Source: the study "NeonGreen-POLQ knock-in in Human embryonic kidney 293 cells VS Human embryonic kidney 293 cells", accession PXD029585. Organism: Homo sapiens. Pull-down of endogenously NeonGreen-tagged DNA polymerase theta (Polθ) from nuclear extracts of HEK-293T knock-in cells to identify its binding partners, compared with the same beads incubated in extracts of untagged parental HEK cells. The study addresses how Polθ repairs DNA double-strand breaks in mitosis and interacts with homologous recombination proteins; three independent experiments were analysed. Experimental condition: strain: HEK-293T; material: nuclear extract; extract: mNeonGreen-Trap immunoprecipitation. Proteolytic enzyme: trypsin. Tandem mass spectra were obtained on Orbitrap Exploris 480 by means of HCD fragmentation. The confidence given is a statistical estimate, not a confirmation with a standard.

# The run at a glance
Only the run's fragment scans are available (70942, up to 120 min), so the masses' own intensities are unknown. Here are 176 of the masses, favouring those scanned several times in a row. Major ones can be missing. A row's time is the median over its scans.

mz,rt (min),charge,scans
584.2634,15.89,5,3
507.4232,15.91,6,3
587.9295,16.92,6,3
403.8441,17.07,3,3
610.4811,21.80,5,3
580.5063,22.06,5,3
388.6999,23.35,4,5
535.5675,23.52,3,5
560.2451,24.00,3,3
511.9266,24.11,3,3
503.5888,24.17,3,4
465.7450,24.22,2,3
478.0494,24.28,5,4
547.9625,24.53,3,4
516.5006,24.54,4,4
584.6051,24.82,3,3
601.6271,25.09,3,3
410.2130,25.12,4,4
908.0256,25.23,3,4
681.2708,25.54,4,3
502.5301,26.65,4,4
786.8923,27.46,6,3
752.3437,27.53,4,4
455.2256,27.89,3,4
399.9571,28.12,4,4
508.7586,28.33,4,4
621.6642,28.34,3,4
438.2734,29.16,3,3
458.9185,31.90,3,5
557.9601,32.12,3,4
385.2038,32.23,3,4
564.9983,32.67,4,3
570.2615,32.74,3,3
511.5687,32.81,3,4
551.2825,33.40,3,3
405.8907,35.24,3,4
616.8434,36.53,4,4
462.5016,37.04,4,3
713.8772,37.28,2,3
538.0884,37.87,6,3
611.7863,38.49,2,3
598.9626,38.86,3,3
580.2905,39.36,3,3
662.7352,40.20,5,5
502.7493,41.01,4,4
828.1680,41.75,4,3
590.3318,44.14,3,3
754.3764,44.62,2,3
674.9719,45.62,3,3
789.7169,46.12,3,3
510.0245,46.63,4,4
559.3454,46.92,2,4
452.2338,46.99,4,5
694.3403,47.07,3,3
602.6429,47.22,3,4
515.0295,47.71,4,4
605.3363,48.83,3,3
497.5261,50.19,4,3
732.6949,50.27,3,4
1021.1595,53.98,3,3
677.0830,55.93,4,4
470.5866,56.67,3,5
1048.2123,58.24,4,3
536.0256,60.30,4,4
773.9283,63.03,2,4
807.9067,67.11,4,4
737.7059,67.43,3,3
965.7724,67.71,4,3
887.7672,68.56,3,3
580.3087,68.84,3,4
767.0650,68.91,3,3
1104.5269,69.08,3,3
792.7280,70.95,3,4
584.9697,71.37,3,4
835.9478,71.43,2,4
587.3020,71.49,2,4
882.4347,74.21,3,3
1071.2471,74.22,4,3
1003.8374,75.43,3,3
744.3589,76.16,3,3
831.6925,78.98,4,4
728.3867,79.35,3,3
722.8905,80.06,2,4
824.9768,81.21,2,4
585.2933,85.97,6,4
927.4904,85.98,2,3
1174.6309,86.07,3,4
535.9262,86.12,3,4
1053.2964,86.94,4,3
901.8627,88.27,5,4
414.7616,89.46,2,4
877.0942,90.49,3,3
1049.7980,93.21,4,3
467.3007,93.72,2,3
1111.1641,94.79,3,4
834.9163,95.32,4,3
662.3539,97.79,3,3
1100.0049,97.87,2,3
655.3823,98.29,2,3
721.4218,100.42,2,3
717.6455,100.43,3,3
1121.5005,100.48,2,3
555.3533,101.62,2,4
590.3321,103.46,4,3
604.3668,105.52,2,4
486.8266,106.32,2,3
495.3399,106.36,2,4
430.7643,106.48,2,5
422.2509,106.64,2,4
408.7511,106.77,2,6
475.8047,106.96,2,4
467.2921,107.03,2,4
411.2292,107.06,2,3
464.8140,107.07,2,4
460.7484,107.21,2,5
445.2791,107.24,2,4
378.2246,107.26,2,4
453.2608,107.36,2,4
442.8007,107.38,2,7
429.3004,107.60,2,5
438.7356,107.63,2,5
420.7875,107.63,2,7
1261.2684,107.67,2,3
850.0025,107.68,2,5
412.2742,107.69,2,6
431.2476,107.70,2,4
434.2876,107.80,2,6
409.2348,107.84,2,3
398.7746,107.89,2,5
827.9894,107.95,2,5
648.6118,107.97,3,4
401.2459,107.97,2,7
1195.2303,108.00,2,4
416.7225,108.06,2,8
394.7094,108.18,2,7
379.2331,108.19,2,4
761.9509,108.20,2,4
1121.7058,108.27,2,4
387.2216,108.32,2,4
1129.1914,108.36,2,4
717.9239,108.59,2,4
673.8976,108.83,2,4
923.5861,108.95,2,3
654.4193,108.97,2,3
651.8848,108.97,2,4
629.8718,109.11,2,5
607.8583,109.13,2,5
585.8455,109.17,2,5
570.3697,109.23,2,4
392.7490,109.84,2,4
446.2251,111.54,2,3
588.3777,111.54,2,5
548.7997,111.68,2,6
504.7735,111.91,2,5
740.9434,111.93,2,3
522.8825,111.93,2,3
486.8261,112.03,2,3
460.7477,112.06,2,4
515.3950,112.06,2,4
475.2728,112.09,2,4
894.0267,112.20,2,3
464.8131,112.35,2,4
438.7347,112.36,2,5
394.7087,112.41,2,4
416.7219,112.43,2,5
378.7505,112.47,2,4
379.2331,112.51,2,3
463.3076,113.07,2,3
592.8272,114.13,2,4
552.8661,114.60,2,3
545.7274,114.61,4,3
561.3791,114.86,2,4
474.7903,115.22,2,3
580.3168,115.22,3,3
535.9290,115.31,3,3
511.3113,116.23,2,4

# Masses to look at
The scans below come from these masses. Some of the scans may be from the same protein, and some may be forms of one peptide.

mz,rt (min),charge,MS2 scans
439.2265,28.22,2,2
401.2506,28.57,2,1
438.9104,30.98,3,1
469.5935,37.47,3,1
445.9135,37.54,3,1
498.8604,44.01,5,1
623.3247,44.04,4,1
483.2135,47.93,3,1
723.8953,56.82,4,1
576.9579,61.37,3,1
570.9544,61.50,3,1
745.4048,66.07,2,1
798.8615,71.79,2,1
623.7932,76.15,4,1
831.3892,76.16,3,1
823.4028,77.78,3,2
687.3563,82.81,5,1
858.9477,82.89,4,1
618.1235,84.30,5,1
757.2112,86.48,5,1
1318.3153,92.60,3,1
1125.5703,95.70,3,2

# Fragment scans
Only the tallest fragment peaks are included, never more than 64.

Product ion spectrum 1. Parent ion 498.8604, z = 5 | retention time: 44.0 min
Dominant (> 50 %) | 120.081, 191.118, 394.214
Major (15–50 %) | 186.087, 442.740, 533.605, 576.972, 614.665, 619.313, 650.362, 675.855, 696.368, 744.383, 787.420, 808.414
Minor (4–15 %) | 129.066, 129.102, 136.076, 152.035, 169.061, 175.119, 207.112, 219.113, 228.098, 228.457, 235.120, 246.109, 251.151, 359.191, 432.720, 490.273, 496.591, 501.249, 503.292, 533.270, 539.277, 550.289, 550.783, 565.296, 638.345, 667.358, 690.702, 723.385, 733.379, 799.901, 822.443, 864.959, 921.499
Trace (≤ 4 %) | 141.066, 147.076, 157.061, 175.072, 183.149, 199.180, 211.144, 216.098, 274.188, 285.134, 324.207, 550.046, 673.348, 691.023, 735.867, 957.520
Peak labels: 120.081 (imm. F), 136.076 (imm. Y), 147.076 (internal SS-CO), 157.061 (internal SS-H2O), 175.072 (internal SS), 175.119 (y(1)), 186.087 (internal GQ), 191.118 (a(2)), 216.098 (internal QS), 219.113 (b(2)), 228.098 (internal SSA-H2O), 246.109 (internal SSA), 251.151 (internal HL), 359.191 (internal SSAL), 432.720 (y(7)^2+), 496.591 (y(12)^3+), 501.249 (y(8)^2+), 539.277 (y(13)^3+), 550.783 (y(9)^2+), 576.972 (y(14)^3+), 614.665 (y(15)^3+), 619.313 (y(10)^2+), 638.345 (y(16)^3+), 667.358 (y(17)^3+), 675.855 (y(11)^2+), 696.368 (y(18)^3+), 735.867 (y(12)-NH3^2+), 744.383 (y(12)^2+), 799.901 (y(13)-NH3^2+), 808.414 (y(13)^2+), 864.959 (y(14)^2+), 921.499 (y(15)^2+)
Proposed sequence: AFGQSSALLQHLHVHSGERPYR
Reliability: 99%
Source protein: Zinc finger protein 358 (ZNF358, Q9NW07)

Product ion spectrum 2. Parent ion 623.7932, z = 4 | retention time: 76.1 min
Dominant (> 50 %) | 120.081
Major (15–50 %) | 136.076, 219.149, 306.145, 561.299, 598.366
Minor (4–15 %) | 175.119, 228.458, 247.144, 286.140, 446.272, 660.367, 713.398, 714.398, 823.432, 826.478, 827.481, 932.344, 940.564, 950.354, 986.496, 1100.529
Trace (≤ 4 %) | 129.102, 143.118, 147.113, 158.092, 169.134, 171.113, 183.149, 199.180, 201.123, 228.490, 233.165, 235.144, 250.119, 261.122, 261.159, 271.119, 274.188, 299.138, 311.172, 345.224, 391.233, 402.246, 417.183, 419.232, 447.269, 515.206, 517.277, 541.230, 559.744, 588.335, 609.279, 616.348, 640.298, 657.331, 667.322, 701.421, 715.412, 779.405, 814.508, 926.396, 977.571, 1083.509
Peak labels: 120.081 (imm. F), 136.076 (imm. Y), 143.118 (internal GL-CO), 158.092 (y(1)-NH3), 171.113 (internal GL), 175.119 (y(1)), 219.149 (a(2)), 247.144 (b(2)), 274.188 (y(2)), 311.172 (internal PVN), 345.224 (y(3)), 446.272 (y(4)), 541.230 (internal YYVD), 561.299 (y(5)), 660.367 (y(6)), 823.432 (y(7)), 986.496 (y(8)), 1083.509 (y(9)-NH3), 1100.529 (y(9))
Proposed sequence: FVDGLMIHSGDPVNYYVDTAVR, carrying an aluminium ion in place of three protons (+23.958 Da) at an undetermined site
Reliability: 90%
Source protein: Small ribosomal subunit protein uS3 (RPS3, P23396)

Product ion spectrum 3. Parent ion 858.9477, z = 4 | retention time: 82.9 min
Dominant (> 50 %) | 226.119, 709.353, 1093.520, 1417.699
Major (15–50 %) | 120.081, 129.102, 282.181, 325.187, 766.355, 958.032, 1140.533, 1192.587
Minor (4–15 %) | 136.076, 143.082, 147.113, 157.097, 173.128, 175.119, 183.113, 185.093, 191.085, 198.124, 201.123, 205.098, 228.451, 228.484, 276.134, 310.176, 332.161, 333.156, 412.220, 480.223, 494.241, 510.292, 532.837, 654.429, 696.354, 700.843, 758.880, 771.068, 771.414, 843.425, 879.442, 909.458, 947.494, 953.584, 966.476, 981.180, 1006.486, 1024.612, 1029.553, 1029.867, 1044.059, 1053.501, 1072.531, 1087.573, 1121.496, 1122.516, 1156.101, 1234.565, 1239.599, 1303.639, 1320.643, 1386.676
Peak labels: 120.081 (imm. F), 136.076 (imm. Y), 175.119 (y(1)), 191.085 (a(2)), 494.241 (b(4)), 532.837 (y(9)^2+), 771.068 (y(20)^3+), 947.494 (y(25)^3+), 958.032 (y(16)^2+), 1044.059 (y(18)^2+), 1087.573 (y(19)^2+), 1156.101 (y(20)^2+), 1320.643 (b(24)^2+), 1386.676 (b(13)-NH3)
Proposed sequence: SMKFVDGLMIHSGDPVNYYVDTAVRHVLLR
Reliability: 90%
Source protein: Small ribosomal subunit protein uS3 (RPS3, P23396)
Probable second peptide in the scan: GFQFVSSSLPDICYR (2+), giving 205.098 (b(2)), 333.156 (b(3)), 480.223 (b(4)), 766.355 (y(6)), 879.442 (y(7)), 966.476 (y(8)), 1053.501 (y(9)), 1140.533 (y(10)), 1239.599 (y(11))

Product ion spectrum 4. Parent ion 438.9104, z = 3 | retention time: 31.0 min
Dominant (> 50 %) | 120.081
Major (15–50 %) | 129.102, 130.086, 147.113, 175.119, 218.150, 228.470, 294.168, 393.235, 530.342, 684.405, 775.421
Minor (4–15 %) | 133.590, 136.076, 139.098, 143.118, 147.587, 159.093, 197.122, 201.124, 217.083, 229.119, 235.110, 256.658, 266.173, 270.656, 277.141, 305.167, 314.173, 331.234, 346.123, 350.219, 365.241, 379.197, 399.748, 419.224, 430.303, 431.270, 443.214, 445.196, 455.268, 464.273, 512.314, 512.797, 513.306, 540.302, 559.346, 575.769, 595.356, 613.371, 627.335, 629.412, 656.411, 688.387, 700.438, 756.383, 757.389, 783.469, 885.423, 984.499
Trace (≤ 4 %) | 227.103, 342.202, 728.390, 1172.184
Peak labels: 120.081 (imm. F), 129.102 (y(1)-H2O), 130.086 (y(1)-NH3), 147.113 (y(1)), 147.587 (b(2)^2+), 197.122 (b(3)^2+), 201.124 (y(2)-NH3), 217.083 (internal SE), 218.150 (y(2)), 229.119 (internal EV), 235.110 (internal FS), 266.173 (a(2)), 270.656 (b(4)^2+), 277.141 (b(2)-NH3), 294.168 (b(2)), 305.167 (b(5)-H2O^2+), 314.173 (b(5)^2+), 331.234 (y(3)), 342.202 (internal EVL), 346.123 (internal SEE), 365.241 (a(3)), 393.235 (b(3)), 430.303 (y(4)), 443.214 (b(7)^2+), 445.196 (internal SEEV), 540.302 (b(4)), 559.346 (y(5)), 627.335 (b(5)), 688.387 (y(6)), 728.390 (a(6)), 756.383 (b(6)), 775.421 (y(7)), 885.423 (b(7)), 984.499 (b(8))
Proposed sequence: RHVFSEEVLAK
Reliability: 99%
Source protein: Pentatricopeptide repeat-containing protein 2, mitochondrial (PTCD2, Q8WV60)
Probable second peptide in the scan: IRELTAVVQKR (3+), giving 175.119 (y(1)), 431.270 (y(3)), 530.342 (y(4)), 613.371 (b(5)), 629.412 (y(5)), 684.405 (b(6)), 783.469 (b(7))

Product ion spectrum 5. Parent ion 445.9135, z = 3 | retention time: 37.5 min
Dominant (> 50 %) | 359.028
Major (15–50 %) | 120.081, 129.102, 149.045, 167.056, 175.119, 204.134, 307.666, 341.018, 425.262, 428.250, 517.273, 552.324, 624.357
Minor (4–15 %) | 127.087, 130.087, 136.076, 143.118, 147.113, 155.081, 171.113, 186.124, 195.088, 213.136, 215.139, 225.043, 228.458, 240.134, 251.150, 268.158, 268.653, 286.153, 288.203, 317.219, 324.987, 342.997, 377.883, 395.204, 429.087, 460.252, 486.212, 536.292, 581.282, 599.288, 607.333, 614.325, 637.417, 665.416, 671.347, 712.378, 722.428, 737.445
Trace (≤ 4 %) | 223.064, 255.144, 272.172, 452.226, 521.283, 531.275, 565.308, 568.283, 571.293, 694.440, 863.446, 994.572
Peak labels: 120.081 (imm. F), 175.119 (y(1)), 213.136 (y(3)^2+), 268.653 (y(4)-NH3^2+), 288.203 (y(2)), 377.883 (y(10)^3+), 395.204 (internal HGSL), 425.262 (y(3)), 486.212 (b(5)), 536.292 (y(4)-NH3), 581.282 (b(6)-H2O), 599.288 (b(6)), 607.333 (y(5)-NH3), 624.357 (y(5)), 712.378 (b(7)), 737.445 (y(6)), 994.572 (y(9))
Proposed sequence: FGHGSLLAQHLR
Reliability: 99%
Source protein: Zinc finger protein 358 (ZNF358, Q9NW07)

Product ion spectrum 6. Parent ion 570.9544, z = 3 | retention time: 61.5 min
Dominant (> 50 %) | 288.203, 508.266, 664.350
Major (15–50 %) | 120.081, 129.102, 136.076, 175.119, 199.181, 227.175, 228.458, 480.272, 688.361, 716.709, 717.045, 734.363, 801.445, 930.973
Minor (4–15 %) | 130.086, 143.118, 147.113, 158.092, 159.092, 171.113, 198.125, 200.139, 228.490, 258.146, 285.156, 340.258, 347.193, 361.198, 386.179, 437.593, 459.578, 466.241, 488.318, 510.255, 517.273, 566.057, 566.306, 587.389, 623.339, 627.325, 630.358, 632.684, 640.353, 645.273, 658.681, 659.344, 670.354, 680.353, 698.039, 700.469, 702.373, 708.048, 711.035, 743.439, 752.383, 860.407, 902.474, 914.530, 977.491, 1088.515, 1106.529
Peak labels: 120.081 (imm. F), 129.102 (y(1)-H2O), 130.086 (y(1)-NH3), 136.076 (imm. Y), 147.113 (y(1)), 258.146 (y(2)-H2O), 347.193 (y(3)), 361.198 (b(3)), 480.272 (a(4)), 508.266 (b(4)), 510.255 (y(4)), 623.339 (y(5)), 734.363 (b(6)), 752.383 (y(6)), 860.407 (b(8)), 977.491 (y(9)), 1088.515 (b(10)), 1106.529 (y(10))
Proposed sequence: RFGFPEGS(-h2o)VELYAEK
Reliability: 85%
Source protein: Small ribosomal subunit protein uS3 (RPS3, P23396)

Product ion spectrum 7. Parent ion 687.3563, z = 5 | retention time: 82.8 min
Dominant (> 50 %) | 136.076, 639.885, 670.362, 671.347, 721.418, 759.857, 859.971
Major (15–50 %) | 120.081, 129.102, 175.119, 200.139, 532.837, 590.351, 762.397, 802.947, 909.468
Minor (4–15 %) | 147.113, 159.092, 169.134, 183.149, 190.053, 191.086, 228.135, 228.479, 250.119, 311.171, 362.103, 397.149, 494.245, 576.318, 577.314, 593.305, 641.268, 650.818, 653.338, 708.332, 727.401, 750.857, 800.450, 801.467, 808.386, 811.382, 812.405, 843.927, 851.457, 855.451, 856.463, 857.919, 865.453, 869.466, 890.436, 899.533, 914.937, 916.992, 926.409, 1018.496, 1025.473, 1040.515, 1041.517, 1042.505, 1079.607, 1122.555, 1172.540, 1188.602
The same neutral mass as scan 3, in a different charge state and at about the same time. Shared peaks include scan 3's b(4), y(1) and y(9)^2+.
Peak labels: 120.081 (imm. F), 136.076 (imm. Y), 175.119 (y(1)), 191.086 (a(2)), 311.171 (internal PVN), 397.149 (internal HSGD), 494.245 (b(4)), 532.837 (y(9)^2+), 590.351 (y(10)^2+), 593.305 (b(5)), 639.885 (y(11)^2+), 708.332 (b(6)), 721.418 (y(12)^2+), 750.857 (b(14)-H2O^2+), 759.857 (b(14)^2+), 802.947 (y(13)^2+), 808.386 (b(15)^2+), 851.457 (y(14)-NH3^2+), 857.919 (b(16)^2+), 859.971 (y(14)^2+), 914.937 (b(17)^2+), 1122.555 (b(10))
Proposed sequence: SMKFVDGLMIHSGDPVNYYVDTAVRHVLLR
Reliability: 90%
Source protein: Small ribosomal subunit protein uS3 (RPS3, P23396)
Probable second peptide in the scan: KWVYPSEQMFWNAMLK (3+), giving 147.113 (y(1)), 576.318 (y(5)), 577.314 (b(4)), 762.397 (y(6)), 890.436 (b(7)), 909.468 (y(7)), 1018.496 (b(8))

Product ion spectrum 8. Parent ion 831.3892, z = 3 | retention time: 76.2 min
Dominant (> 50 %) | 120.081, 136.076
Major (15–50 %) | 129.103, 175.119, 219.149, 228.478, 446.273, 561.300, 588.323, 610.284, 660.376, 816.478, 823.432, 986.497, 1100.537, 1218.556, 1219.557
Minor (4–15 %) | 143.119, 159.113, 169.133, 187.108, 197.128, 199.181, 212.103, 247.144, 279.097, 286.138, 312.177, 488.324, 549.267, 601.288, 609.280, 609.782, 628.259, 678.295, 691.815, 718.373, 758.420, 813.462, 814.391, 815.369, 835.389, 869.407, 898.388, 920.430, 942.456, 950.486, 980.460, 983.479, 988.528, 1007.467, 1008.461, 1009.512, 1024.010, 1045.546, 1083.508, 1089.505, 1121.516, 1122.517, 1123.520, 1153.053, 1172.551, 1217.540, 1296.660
Peak labels: 120.081 (imm. F), 136.076 (imm. Y), 169.133 (internal PV-CO), 175.119 (y(1)), 197.128 (internal PV), 219.149 (a(2)), 247.144 (b(2)), 286.138 (internal DGL), 446.273 (y(4)), 561.300 (y(5)), 660.376 (y(6)), 823.432 (y(7)), 986.497 (y(8)), 1083.508 (y(9)-NH3), 1100.537 (y(9)), 1123.520 (y(20)^2+), 1296.660 (y(11))
Proposed sequence: FVDGLMIHSGDPVNYYVDTAVR plus an aluminium ion in place of three protons (+23.958 Da), site not determined
Reliability: 40%
Source protein: Small ribosomal subunit protein uS3 (RPS3, P23396), if the peptide is right

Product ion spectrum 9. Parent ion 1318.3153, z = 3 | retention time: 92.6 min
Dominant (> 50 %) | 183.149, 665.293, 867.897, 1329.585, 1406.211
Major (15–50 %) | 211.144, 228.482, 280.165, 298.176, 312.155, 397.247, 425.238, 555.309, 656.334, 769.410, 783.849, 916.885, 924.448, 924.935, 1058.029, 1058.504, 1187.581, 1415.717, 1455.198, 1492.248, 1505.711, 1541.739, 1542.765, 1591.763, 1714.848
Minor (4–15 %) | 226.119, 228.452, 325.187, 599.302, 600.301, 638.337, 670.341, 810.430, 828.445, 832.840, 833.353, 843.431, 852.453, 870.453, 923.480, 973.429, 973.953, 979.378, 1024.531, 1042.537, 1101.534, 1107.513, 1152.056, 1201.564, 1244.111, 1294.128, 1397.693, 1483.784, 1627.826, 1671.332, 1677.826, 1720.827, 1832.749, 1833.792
Peak labels: 312.155 (b(3)), 397.247 (a(4)), 425.238 (b(4)), 599.302 (b(6)), 656.334 (b(7)), 769.410 (b(8)), 852.453 (b(9)-H2O), 870.453 (b(9)), 923.480 (b(10)-H2O), 1024.531 (b(11)-H2O), 1042.537 (b(11)), 1294.128 (y(25)^2+), 1677.826 (y(33)^2+)
Proposed sequence: VDPISSGLTATPQVLATSPAVLPAPAS(ph)PPRPFSCPDCGR
Reliability: 25%
Close rivals: VDPISSGLTATPQVLATSPAVLPAPASPPRPFS(ph)CPDCGR, 20%; VDPISSGLTATPQVLATS(ph)PAVLPAPASPPRPFSCPDCGR, 10%
Localization is not certain.
Source protein: Zinc finger protein 358 (ZNF358, Q9NW07), if the peptide is right

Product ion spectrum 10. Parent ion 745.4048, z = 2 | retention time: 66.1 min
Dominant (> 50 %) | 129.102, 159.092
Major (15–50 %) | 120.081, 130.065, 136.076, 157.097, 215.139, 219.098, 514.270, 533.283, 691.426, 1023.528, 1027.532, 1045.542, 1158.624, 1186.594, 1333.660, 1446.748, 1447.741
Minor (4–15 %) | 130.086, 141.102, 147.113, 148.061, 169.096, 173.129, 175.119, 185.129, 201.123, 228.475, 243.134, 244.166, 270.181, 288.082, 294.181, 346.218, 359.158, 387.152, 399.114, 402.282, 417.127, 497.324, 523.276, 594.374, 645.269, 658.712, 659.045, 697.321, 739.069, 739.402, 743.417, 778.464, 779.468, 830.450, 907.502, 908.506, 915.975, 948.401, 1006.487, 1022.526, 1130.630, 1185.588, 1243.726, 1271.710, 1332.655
Peak labels: 120.081 (imm. F), 148.061 (y(1)), 219.098 (y(2)), 514.270 (b(9)-H2O^2+), 523.276 (b(9)^2+), 533.283 (b(4)), 743.417 (b(6)), 830.450 (b(7)), 1027.532 (b(9)-H2O), 1045.542 (b(9)), 1130.630 (a(10)), 1158.624 (b(10)), 1271.710 (b(11))
Proposed sequence: RTFQPLSQSLLAE
Reliability: 99%
Source protein: Pentatricopeptide repeat-containing protein 2, mitochondrial (PTCD2, Q8WV60)
Probable second peptide in the scan: GVLEGDDVLFYDESPPPRPK (3+), giving 147.113 (y(1)), 157.097 (b(2)), 244.166 (y(2)), 270.181 (b(3)), 594.374 (y(5)), 691.426 (y(6)), 907.502 (y(8)), 1022.526 (y(9)), 1185.588 (y(10)), 1332.655 (y(11))

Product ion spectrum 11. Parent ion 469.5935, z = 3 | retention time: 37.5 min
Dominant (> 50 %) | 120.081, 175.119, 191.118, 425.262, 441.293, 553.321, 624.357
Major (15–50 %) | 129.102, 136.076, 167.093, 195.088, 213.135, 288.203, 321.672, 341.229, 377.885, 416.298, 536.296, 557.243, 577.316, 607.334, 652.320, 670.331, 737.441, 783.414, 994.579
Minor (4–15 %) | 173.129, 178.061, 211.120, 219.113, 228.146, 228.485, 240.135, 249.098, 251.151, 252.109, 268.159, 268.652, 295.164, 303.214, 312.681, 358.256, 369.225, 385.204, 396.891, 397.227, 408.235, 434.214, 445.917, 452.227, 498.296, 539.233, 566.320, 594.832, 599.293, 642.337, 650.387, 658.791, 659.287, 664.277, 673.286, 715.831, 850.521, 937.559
Relative to scan 5, this peptide measures about 71.04 Da heavier. The peaks in common include that scan's y(1), y(2), y(3), y(3)^2+, y(5), y(6), y(9) and y(10)^3+. Shifted by that mass: that scan's b(5) to 557.243 (b(6) here), b(6) to 670.331 (b(7) here), b(7) to 783.414 (b(8) here).
Peak labels: 120.081 (imm. F), 167.093 (internal GH-CO), 175.119 (y(1)), 191.118 (a(2)), 195.088 (internal GH), 213.135 (y(3)^2+), 219.113 (b(2)), 251.151 (internal HL), 252.109 (internal GHG), 268.652 (y(4)-NH3^2+), 288.203 (y(2)), 312.681 (y(5)^2+), 369.225 (y(6)^2+), 377.885 (y(10)^3+), 396.891 (y(11)^3+), 397.227 (y(11)^3+ isotope), 408.235 (y(3)-NH3), 425.262 (y(3)), 445.917 (y(12)^3+), 536.296 (y(4)-NH3), 539.233 (b(6)-H2O), 553.321 (y(4)), 557.243 (b(6)), 566.320 (y(10)^2+), 594.832 (y(11)^2+), 607.334 (y(5)-NH3), 624.357 (y(5)), 642.337 (a(7)), 652.320 (b(7)-H2O), 670.331 (b(7)), 737.441 (y(6)), 783.414 (b(8)), 850.521 (y(7)), 937.559 (y(8)), 994.579 (y(9))
Proposed sequence: AFGHGSLLAQHLR
Reliability: 99%
Source protein: Zinc finger protein 358 (ZNF358, Q9NW07)

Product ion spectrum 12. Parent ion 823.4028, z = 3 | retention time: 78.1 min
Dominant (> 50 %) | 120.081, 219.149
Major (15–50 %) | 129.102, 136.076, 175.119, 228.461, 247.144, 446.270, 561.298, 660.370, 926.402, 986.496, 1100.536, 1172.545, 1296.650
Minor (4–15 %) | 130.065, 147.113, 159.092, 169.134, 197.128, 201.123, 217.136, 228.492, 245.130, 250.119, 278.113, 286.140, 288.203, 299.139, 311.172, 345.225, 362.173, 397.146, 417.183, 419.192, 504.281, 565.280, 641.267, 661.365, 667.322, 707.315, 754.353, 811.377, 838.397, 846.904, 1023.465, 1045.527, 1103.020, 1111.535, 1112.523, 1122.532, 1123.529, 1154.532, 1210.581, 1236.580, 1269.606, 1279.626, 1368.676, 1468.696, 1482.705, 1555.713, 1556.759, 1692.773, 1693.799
Against scan 2, the neutral mass is about 23.96 Da lighter. Shared peaks include that scan's b(2), y(1), y(3), y(4), y(5), y(6), y(8) and y(9).
Peak labels: 120.081 (imm. F), 136.076 (imm. Y), 169.134 (internal PV-CO), 175.119 (y(1)), 197.128 (internal PV), 217.136 (internal LM-CO), 219.149 (a(2)), 245.130 (internal LM), 247.144 (b(2)), 250.119 (internal NY-CO), 278.113 (internal NY), 286.140 (internal DGL), 311.172 (internal PVN), 345.225 (y(3)), 362.173 (b(3)), 397.146 (internal HSGD), 417.183 (internal DGLM), 419.192 (b(4)), 446.270 (y(4)), 561.298 (y(5)), 660.370 (y(6)), 838.397 (y(15)-NH3^2+), 846.904 (y(15)^2+), 986.496 (y(8)), 1100.536 (y(9)), 1103.020 (y(20)-NH3^2+), 1111.535 (y(20)^2+), 1154.532 (b(11)-H2O), 1172.545 (b(11)), 1269.606 (b(12)), 1279.626 (y(11)-NH3), 1296.650 (y(11)), 1368.676 (b(13)), 1468.696 (y(13)), 1482.705 (b(14)), 1555.713 (y(14)), 1692.773 (y(15))
Proposed sequence: FVDGLMIHSGDPVNYYVDTAVR
Reliability: 99%
Source protein: Small ribosomal subunit protein uS3 (RPS3, P23396)

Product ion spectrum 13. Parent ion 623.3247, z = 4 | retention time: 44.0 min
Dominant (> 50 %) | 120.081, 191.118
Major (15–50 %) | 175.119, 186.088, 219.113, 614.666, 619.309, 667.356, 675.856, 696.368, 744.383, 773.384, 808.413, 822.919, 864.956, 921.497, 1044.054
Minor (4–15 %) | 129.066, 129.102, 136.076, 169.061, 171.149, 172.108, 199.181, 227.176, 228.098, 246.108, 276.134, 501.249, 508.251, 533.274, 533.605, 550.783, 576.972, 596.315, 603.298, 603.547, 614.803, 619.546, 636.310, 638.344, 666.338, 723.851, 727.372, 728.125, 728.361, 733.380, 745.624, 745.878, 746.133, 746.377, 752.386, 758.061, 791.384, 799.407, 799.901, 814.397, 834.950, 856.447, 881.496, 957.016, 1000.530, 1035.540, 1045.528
Same neutral mass as scan 1, at another charge and at about the same time. The peaks in common include that scan's y(13)^2+, y(14)^2+, y(14)^3+, y(15)^2+, y(15)^3+, y(16)^3+, y(17)^3+ and y(18)^3+.
Peak labels: 120.081 (imm. F), 136.076 (imm. Y), 175.119 (y(1)), 186.088 (internal GQ), 191.118 (a(2)), 199.181 (internal LL-CO), 219.113 (b(2)), 227.176 (internal LL), 228.098 (internal SSA-H2O), 246.108 (internal SSA), 276.134 (b(3)), 501.249 (y(8)^2+), 550.783 (y(9)^2+), 576.972 (y(14)^3+), 614.666 (y(15)^3+), 619.309 (y(10)^2+), 638.344 (y(16)^3+), 667.356 (y(17)^3+), 675.856 (y(11)^2+), 696.368 (y(18)^3+), 744.383 (y(12)^2+), 758.061 (y(20)^3+), 799.407 (y(13)-H2O^2+), 799.901 (y(13)-NH3^2+), 808.413 (y(13)^2+), 856.447 (y(14)-NH3^2+), 864.956 (y(14)^2+), 921.497 (y(15)^2+), 957.016 (y(16)^2+), 1000.530 (y(17)^2+), 1035.540 (y(18)-NH3^2+), 1044.054 (y(18)^2+)
Proposed sequence: AFGQSSALLQHLHVHSGERPYR
Reliability: 99%
Source protein: Zinc finger protein 358 (ZNF358, Q9NW07)

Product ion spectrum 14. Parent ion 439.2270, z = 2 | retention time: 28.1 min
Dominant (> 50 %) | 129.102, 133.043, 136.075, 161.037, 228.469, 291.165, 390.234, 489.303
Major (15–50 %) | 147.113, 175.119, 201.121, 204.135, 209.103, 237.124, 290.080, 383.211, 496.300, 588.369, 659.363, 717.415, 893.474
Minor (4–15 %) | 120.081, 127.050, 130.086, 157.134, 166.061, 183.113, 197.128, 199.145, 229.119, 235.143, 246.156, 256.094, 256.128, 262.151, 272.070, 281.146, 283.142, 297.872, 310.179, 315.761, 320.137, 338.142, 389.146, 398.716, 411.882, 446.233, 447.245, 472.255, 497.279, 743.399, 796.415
Peak labels: 129.102 (y(1)-H2O), 130.086 (y(1)-NH3), 133.043 (a(2)), 147.113 (y(1)), 161.037 (b(2)), 199.145 (internal VV), 201.121 (internal EV-CO), 204.135 (y(2)), 229.119 (internal EV), 272.070 (b(3)-H2O), 290.080 (b(3)), 291.165 (y(3)), 389.146 (b(4)), 390.234 (y(4)), 489.303 (y(5)), 588.369 (y(6)), 717.415 (y(7))
Proposed sequence: GCEVVVSGK
Reliability: 99%
Source protein: Small ribosomal subunit protein uS3 (RPS3, P23396)
Probable second peptide in the scan: GDKPVTYEEAHAPHYIAHR (5+), giving 175.119 (y(1)), 496.300 (y(4)), 659.363 (y(5)), 796.415 (y(6)), 893.474 (y(7))

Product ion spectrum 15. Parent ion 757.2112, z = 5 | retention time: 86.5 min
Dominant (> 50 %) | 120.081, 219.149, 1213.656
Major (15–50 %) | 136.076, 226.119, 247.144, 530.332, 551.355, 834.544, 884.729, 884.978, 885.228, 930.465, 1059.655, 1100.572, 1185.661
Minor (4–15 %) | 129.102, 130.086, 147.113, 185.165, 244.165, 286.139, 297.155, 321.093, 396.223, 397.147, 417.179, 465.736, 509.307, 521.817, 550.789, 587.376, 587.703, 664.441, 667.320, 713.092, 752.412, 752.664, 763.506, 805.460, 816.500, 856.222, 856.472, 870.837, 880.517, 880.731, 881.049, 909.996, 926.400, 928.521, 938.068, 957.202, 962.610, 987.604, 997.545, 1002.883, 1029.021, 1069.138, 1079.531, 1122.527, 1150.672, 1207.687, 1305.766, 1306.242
Peak labels: 120.081 (imm. F), 129.102 (y(1)-H2O), 130.086 (y(1)-NH3), 136.076 (imm. Y), 147.113 (y(1)), 219.149 (a(2)), 247.144 (b(2)), 286.139 (internal DGL), 397.147 (internal HSGD), 417.179 (internal DGLM), 587.376 (y(16)^3+), 713.092 (y(19)^3+), 805.460 (y(21)^3+), 870.837 (y(23)^3+), 938.068 (y(17)^2+), 957.202 (y(26)^3+), 987.604 (y(18)^2+), 1002.883 (y(27)^3+), 1069.138 (y(19)^2+), 1150.672 (y(20)^2+), 1207.687 (y(21)^2+), 1305.766 (y(23)^2+)
Proposed sequence: FVDGLMIHSGDPVNYYVDTAVRHVLLRQGVLGIK
Reliability: 90%
Source protein: Small ribosomal subunit protein uS3 (RPS3, P23396)
Probable second peptide in the scan: RPLEATFDLGIPQAVLPPLPK (3+), giving 244.165 (y(2)), 551.355 (y(5)), 664.441 (y(6)), 763.506 (y(7)), 834.544 (y(8)), 930.465 (b(8)), 962.610 (y(9)), 1059.655 (y(10)), 1100.572 (b(10)), 1213.656 (b(11))

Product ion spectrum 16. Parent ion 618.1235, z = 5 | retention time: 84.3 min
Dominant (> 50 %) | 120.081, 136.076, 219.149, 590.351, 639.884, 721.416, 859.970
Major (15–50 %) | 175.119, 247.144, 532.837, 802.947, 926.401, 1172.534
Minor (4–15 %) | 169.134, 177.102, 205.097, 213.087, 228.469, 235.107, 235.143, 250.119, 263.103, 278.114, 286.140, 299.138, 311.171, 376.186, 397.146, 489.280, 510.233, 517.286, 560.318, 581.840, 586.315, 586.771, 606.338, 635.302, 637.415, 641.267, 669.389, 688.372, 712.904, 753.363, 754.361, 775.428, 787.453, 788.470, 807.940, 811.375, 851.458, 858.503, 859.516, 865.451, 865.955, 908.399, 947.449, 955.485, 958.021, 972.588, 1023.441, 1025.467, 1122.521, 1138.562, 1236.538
Against scan 7, this peptide measures about 346.16 Da lighter. Recurring here: that scan's y(1), y(9)^2+, y(10)^2+, y(11)^2+, y(12)^2+, y(13)^2+ and y(14)^2+. Moved by the same mass, divided by the ion's charge: that scan's b(5) to 247.144 (b(2) here), b(14)^2+ to 586.771 (b(11)^2+ here), b(15)^2+ to 635.302 (b(12)^2+ here).
Peak labels: 120.081 (imm. F), 136.076 (imm. Y), 175.119 (y(1)), 213.087 (internal DP), 219.149 (a(2)), 247.144 (b(2)), 250.119 (internal NY-CO), 278.114 (internal NY), 286.140 (internal DGL), 311.171 (internal PVN), 397.146 (internal HSGD), 532.837 (y(9)^2+), 581.840 (y(10)-NH3^2+), 586.771 (b(11)^2+), 590.351 (y(10)^2+), 635.302 (b(12)^2+), 637.415 (y(5)), 639.884 (y(11)^2+), 712.904 (y(12)-NH3^2+), 721.416 (y(12)^2+), 802.947 (y(13)^2+), 851.458 (y(14)-NH3^2+), 859.970 (y(14)^2+), 958.021 (y(16)^2+), 1172.534 (b(11))
Proposed sequence: FVDGLMIHSGDPVNYYVDTAVRHVLLR
Reliability: 90%
Source protein: Small ribosomal subunit protein uS3 (RPS3, P23396)

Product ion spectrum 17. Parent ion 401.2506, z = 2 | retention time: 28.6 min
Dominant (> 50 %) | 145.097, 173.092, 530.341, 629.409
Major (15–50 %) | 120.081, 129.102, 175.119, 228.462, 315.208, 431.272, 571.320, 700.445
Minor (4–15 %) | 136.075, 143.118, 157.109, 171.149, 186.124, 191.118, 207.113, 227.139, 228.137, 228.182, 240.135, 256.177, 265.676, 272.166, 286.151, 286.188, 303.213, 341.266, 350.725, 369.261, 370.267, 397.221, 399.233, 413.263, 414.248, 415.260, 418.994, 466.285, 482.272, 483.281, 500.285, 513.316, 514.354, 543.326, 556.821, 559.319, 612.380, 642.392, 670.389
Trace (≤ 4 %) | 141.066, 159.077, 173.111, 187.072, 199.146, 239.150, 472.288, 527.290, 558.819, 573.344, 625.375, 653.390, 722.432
Peak labels: 145.097 (a(2)), 157.109 (y(1)-H2O), 171.149 (internal VV-CO), 173.092 (b(2)), 175.119 (y(1)), 199.146 (internal VV), 265.676 (y(4)^2+), 286.188 (y(2)-NH3), 303.213 (y(2)), 315.208 (y(5)^2+), 350.725 (y(6)^2+), 413.263 (y(3)-H2O), 414.248 (y(3)-NH3), 431.272 (y(3)), 513.316 (y(4)-NH3), 530.341 (y(4)), 612.380 (y(5)-NH3), 629.409 (y(5)), 700.445 (y(6))
Proposed sequence: TAVVQKR
Reliability: 99%
Source protein: Small ribosomal subunit protein uS3 (RPS3, P23396)

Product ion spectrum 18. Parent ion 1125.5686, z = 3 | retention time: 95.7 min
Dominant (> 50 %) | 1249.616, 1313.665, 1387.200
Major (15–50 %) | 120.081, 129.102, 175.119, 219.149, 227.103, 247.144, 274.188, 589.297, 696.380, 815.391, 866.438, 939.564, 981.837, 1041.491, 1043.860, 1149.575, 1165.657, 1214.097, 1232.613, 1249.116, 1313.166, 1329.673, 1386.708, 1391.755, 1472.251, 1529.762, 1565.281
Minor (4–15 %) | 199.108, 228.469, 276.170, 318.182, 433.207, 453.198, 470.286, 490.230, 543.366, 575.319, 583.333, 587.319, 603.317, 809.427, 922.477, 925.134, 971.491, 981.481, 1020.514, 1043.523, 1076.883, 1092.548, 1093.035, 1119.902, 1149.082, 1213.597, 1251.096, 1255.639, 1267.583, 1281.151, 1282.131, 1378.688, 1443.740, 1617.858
Peak labels: 120.081 (imm. F), 175.119 (y(1)), 219.149 (a(2)), 247.144 (b(2)), 274.188 (y(2)), 318.182 (b(3)), 433.207 (b(4)), 490.230 (b(5)), 575.319 (a(6)), 587.319 (b(11)-H2O^2+), 603.317 (b(6)), 866.438 (y(8)), 1043.523 (y(28)^3+), 1119.902 (precursor-NH3^3+), 1149.082 (y(20)^2+), 1149.575 (y(20)^2+ isotope), 1213.597 (y(21)^2+), 1214.097 (y(21)^2+ isotope), 1249.116 (y(22)^2+), 1313.166 (y(23)^2+), 1386.708 (y(24)^2+)
Proposed sequence: FVADGIFKAELNEFLTRELAEDGYSGVEVR
Reliability: 99%
Source protein: Small ribosomal subunit protein uS3 (RPS3, P23396)

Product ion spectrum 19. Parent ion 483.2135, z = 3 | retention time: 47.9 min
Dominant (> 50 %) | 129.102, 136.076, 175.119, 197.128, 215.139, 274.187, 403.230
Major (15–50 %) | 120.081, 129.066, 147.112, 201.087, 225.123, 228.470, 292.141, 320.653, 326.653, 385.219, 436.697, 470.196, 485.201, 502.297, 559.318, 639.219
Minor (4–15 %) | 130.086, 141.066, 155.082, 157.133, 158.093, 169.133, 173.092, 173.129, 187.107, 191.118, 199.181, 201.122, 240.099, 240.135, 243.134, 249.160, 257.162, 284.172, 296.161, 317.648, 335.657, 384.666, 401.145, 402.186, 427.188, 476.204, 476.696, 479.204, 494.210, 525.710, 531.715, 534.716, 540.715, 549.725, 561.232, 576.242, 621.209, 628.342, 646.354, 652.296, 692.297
Peak labels: nothing assigned
Proposed sequence: no peptide assigned

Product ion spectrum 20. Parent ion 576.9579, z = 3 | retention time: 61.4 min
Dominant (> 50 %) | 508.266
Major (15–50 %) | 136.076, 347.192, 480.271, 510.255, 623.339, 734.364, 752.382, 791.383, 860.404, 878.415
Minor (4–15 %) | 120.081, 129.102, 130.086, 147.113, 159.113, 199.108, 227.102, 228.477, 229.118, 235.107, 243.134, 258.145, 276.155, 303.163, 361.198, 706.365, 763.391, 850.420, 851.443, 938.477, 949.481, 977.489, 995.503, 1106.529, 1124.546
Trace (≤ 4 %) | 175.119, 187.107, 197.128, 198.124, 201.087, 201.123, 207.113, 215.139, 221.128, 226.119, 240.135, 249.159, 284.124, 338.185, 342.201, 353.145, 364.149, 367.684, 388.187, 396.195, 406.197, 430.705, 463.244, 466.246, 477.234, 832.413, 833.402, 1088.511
Relative to scan 6, the neutral mass is about 18.01 Da heavier. The peaks in common include that scan's b(3), b(4), b(6), y(1), y(3), y(4), y(5) and y(6). Moved by the same mass: scan 6's b(8) to 878.415, b(10) to 1106.529, y(9) to 995.503, y(10) to 1124.546.
Peak labels: 120.081 (imm. F), 129.102 (y(1)-H2O), 130.086 (y(1)-NH3), 136.076 (imm. Y), 147.113 (y(1)), 159.113 (internal SV-CO), 187.107 (internal SV), 199.108 (internal PE-CO), 201.087 (internal AE), 201.123 (internal VE-CO), 207.113 (internal YA-CO), 215.139 (internal EL-CO), 227.102 (internal PE), 229.118 (internal VE), 235.107 (internal YA), 243.134 (internal EL), 258.145 (y(2)-H2O), 276.155 (y(2)), 284.124 (internal PEG), 303.163 (b(5)^2+), 342.201 (internal VEL), 347.192 (y(3)), 361.198 (b(3)), 364.149 (internal YAE), 367.684 (b(6)^2+), 388.187 (internal ELY-H2O), 396.195 (b(7)^2+), 406.197 (internal ELY), 430.705 (b(8)-H2O^2+), 477.234 (internal ELYA), 480.271 (a(4)), 508.266 (b(4)), 510.255 (y(4)), 623.339 (y(5)), 706.365 (a(6)), 734.364 (b(6)), 752.382 (y(6)), 763.391 (a(7)), 791.383 (b(7)), 850.420 (a(8)), 851.443 (y(7)), 860.404 (b(8)-H2O), 878.415 (b(8)), 938.477 (y(8)), 977.489 (b(9)), 995.503 (y(9)), 1088.511 (b(10)-H2O), 1106.529 (b(10)), 1124.546 (y(10))
Proposed sequence: RFGFPEGSVELYAEK
Reliability: 99%
Source protein: Small ribosomal subunit protein uS3 (RPS3, P23396)

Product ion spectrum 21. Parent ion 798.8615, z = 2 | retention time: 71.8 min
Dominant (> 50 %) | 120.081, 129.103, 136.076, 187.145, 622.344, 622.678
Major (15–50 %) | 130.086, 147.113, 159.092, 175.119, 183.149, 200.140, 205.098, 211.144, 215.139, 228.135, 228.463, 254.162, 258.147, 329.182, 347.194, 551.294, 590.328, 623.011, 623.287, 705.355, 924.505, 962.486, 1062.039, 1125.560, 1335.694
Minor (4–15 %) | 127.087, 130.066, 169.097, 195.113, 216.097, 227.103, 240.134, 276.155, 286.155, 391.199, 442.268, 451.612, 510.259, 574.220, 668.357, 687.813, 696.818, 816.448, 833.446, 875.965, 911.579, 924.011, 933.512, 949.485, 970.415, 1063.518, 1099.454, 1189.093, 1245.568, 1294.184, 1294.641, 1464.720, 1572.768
Peak labels: 120.081 (imm. F), 129.103 (y(1)-H2O), 130.086 (y(1)-NH3), 136.076 (imm. Y), 147.113 (y(1)), 205.098 (b(2)), 258.147 (y(2)-H2O), 276.155 (y(2)), 329.182 (y(3)-H2O), 347.194 (y(3)), 510.259 (y(4)), 623.287 (y(11)^2+), 687.813 (y(12)-H2O^2+), 696.818 (y(12)^2+), 833.446 (y(7)-H2O), 1245.568 (y(11))
Proposed sequence: FGFPEGSVELYAEK with an aluminium ion in place of three protons (+23.958 Da); the site is not settled
Reliability: 40%
Source protein: Small ribosomal subunit protein uS3 (RPS3, P23396), if the peptide is right

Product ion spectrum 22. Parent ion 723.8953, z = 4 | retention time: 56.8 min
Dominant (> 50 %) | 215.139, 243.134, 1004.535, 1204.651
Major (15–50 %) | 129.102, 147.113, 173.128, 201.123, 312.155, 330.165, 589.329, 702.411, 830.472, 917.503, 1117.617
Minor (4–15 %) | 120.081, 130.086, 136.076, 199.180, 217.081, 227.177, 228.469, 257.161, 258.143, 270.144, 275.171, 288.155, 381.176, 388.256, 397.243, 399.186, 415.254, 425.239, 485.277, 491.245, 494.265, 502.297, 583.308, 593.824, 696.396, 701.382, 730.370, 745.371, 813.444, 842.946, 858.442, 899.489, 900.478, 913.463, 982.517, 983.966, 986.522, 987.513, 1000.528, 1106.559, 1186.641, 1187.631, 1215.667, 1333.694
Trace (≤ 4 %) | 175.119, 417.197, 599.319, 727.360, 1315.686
Peak labels: nothing assigned
Proposed sequence: no peptide assigned

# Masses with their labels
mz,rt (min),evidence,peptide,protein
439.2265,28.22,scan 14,GCEVVVSGK,RPS3
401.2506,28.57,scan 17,TAVVQKR,RPS3
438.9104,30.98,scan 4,RHVFSEEVLAK,PTCD2
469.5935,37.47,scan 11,AFGHGSLLAQHLR,ZNF358
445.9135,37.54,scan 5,FGHGSLLAQHLR,ZNF358
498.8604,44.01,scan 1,AFGQSSALLQHLHVHSGERPYR,ZNF358
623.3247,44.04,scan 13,AFGQSSALLQHLHVHSGERPYR,ZNF358
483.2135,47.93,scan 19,unassigned,-
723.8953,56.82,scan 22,unassigned,-
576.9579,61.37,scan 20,RFGFPEGSVELYAEK,RPS3
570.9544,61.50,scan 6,RFGFPEGS(-h2o)VELYAEK,RPS3
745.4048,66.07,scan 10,RTFQPLSQSLLAE,PTCD2
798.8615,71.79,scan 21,"FGFPEGSVELYAEK and an aluminium ion in place of three protons (+23.958 Da), position not fixed by the fragments (only a guess)","RPS3, if the peptide is right"
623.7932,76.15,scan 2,"FVDGLMIHSGDPVNYYVDTAVR and an aluminium ion in place of three protons (+23.958 Da), position not fixed by the fragments",RPS3
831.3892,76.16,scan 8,"FVDGLMIHSGDPVNYYVDTAVR, carrying an aluminium ion in place of three protons (+23.958 Da) at an undetermined site (only a guess)","RPS3, if the peptide is right"
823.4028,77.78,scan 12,FVDGLMIHSGDPVNYYVDTAVR,RPS3
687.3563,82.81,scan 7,SMKFVDGLMIHSGDPVNYYVDTAVRHVLLR,RPS3
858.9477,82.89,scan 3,SMKFVDGLMIHSGDPVNYYVDTAVRHVLLR,RPS3
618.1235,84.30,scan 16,FVDGLMIHSGDPVNYYVDTAVRHVLLR,RPS3
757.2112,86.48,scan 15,FVDGLMIHSGDPVNYYVDTAVRHVLLRQGVLGIK,RPS3
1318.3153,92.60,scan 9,VDPISSGLTATPQVLATSPAVLPAPAS(ph)PPRPFSCPDCGR (only a guess),"ZNF358, if the peptide is right"
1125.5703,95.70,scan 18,FVADGIFKAELNEFLTRELAEDGYSGVEVR,RPS3

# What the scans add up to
- Scans 1, 5, 11 and 13: 3 peptides of Zinc finger protein 358 (ZNF358, Q9NW07). These scans cover residues 243-255 and 355-376 of its 568 residues. Scan 9 may belong here too.
- Scans 2, 3, 6, 7, 12, 14, 15, 16, 17, 18 and 20: 8 peptides of Small ribosomal subunit protein uS3 (RPS3, P23396). These scans cover residues 11-40, 70-90, 133-141 and 149-185 of its 243 residues. Scans 8 and 21 may belong here too.
- Scans 4 and 10: 2 peptides of Pentatricopeptide repeat-containing protein 2, mitochondrial (PTCD2, Q8WV60). These scans cover residues 307-317 and 376-388 of its 388 residues.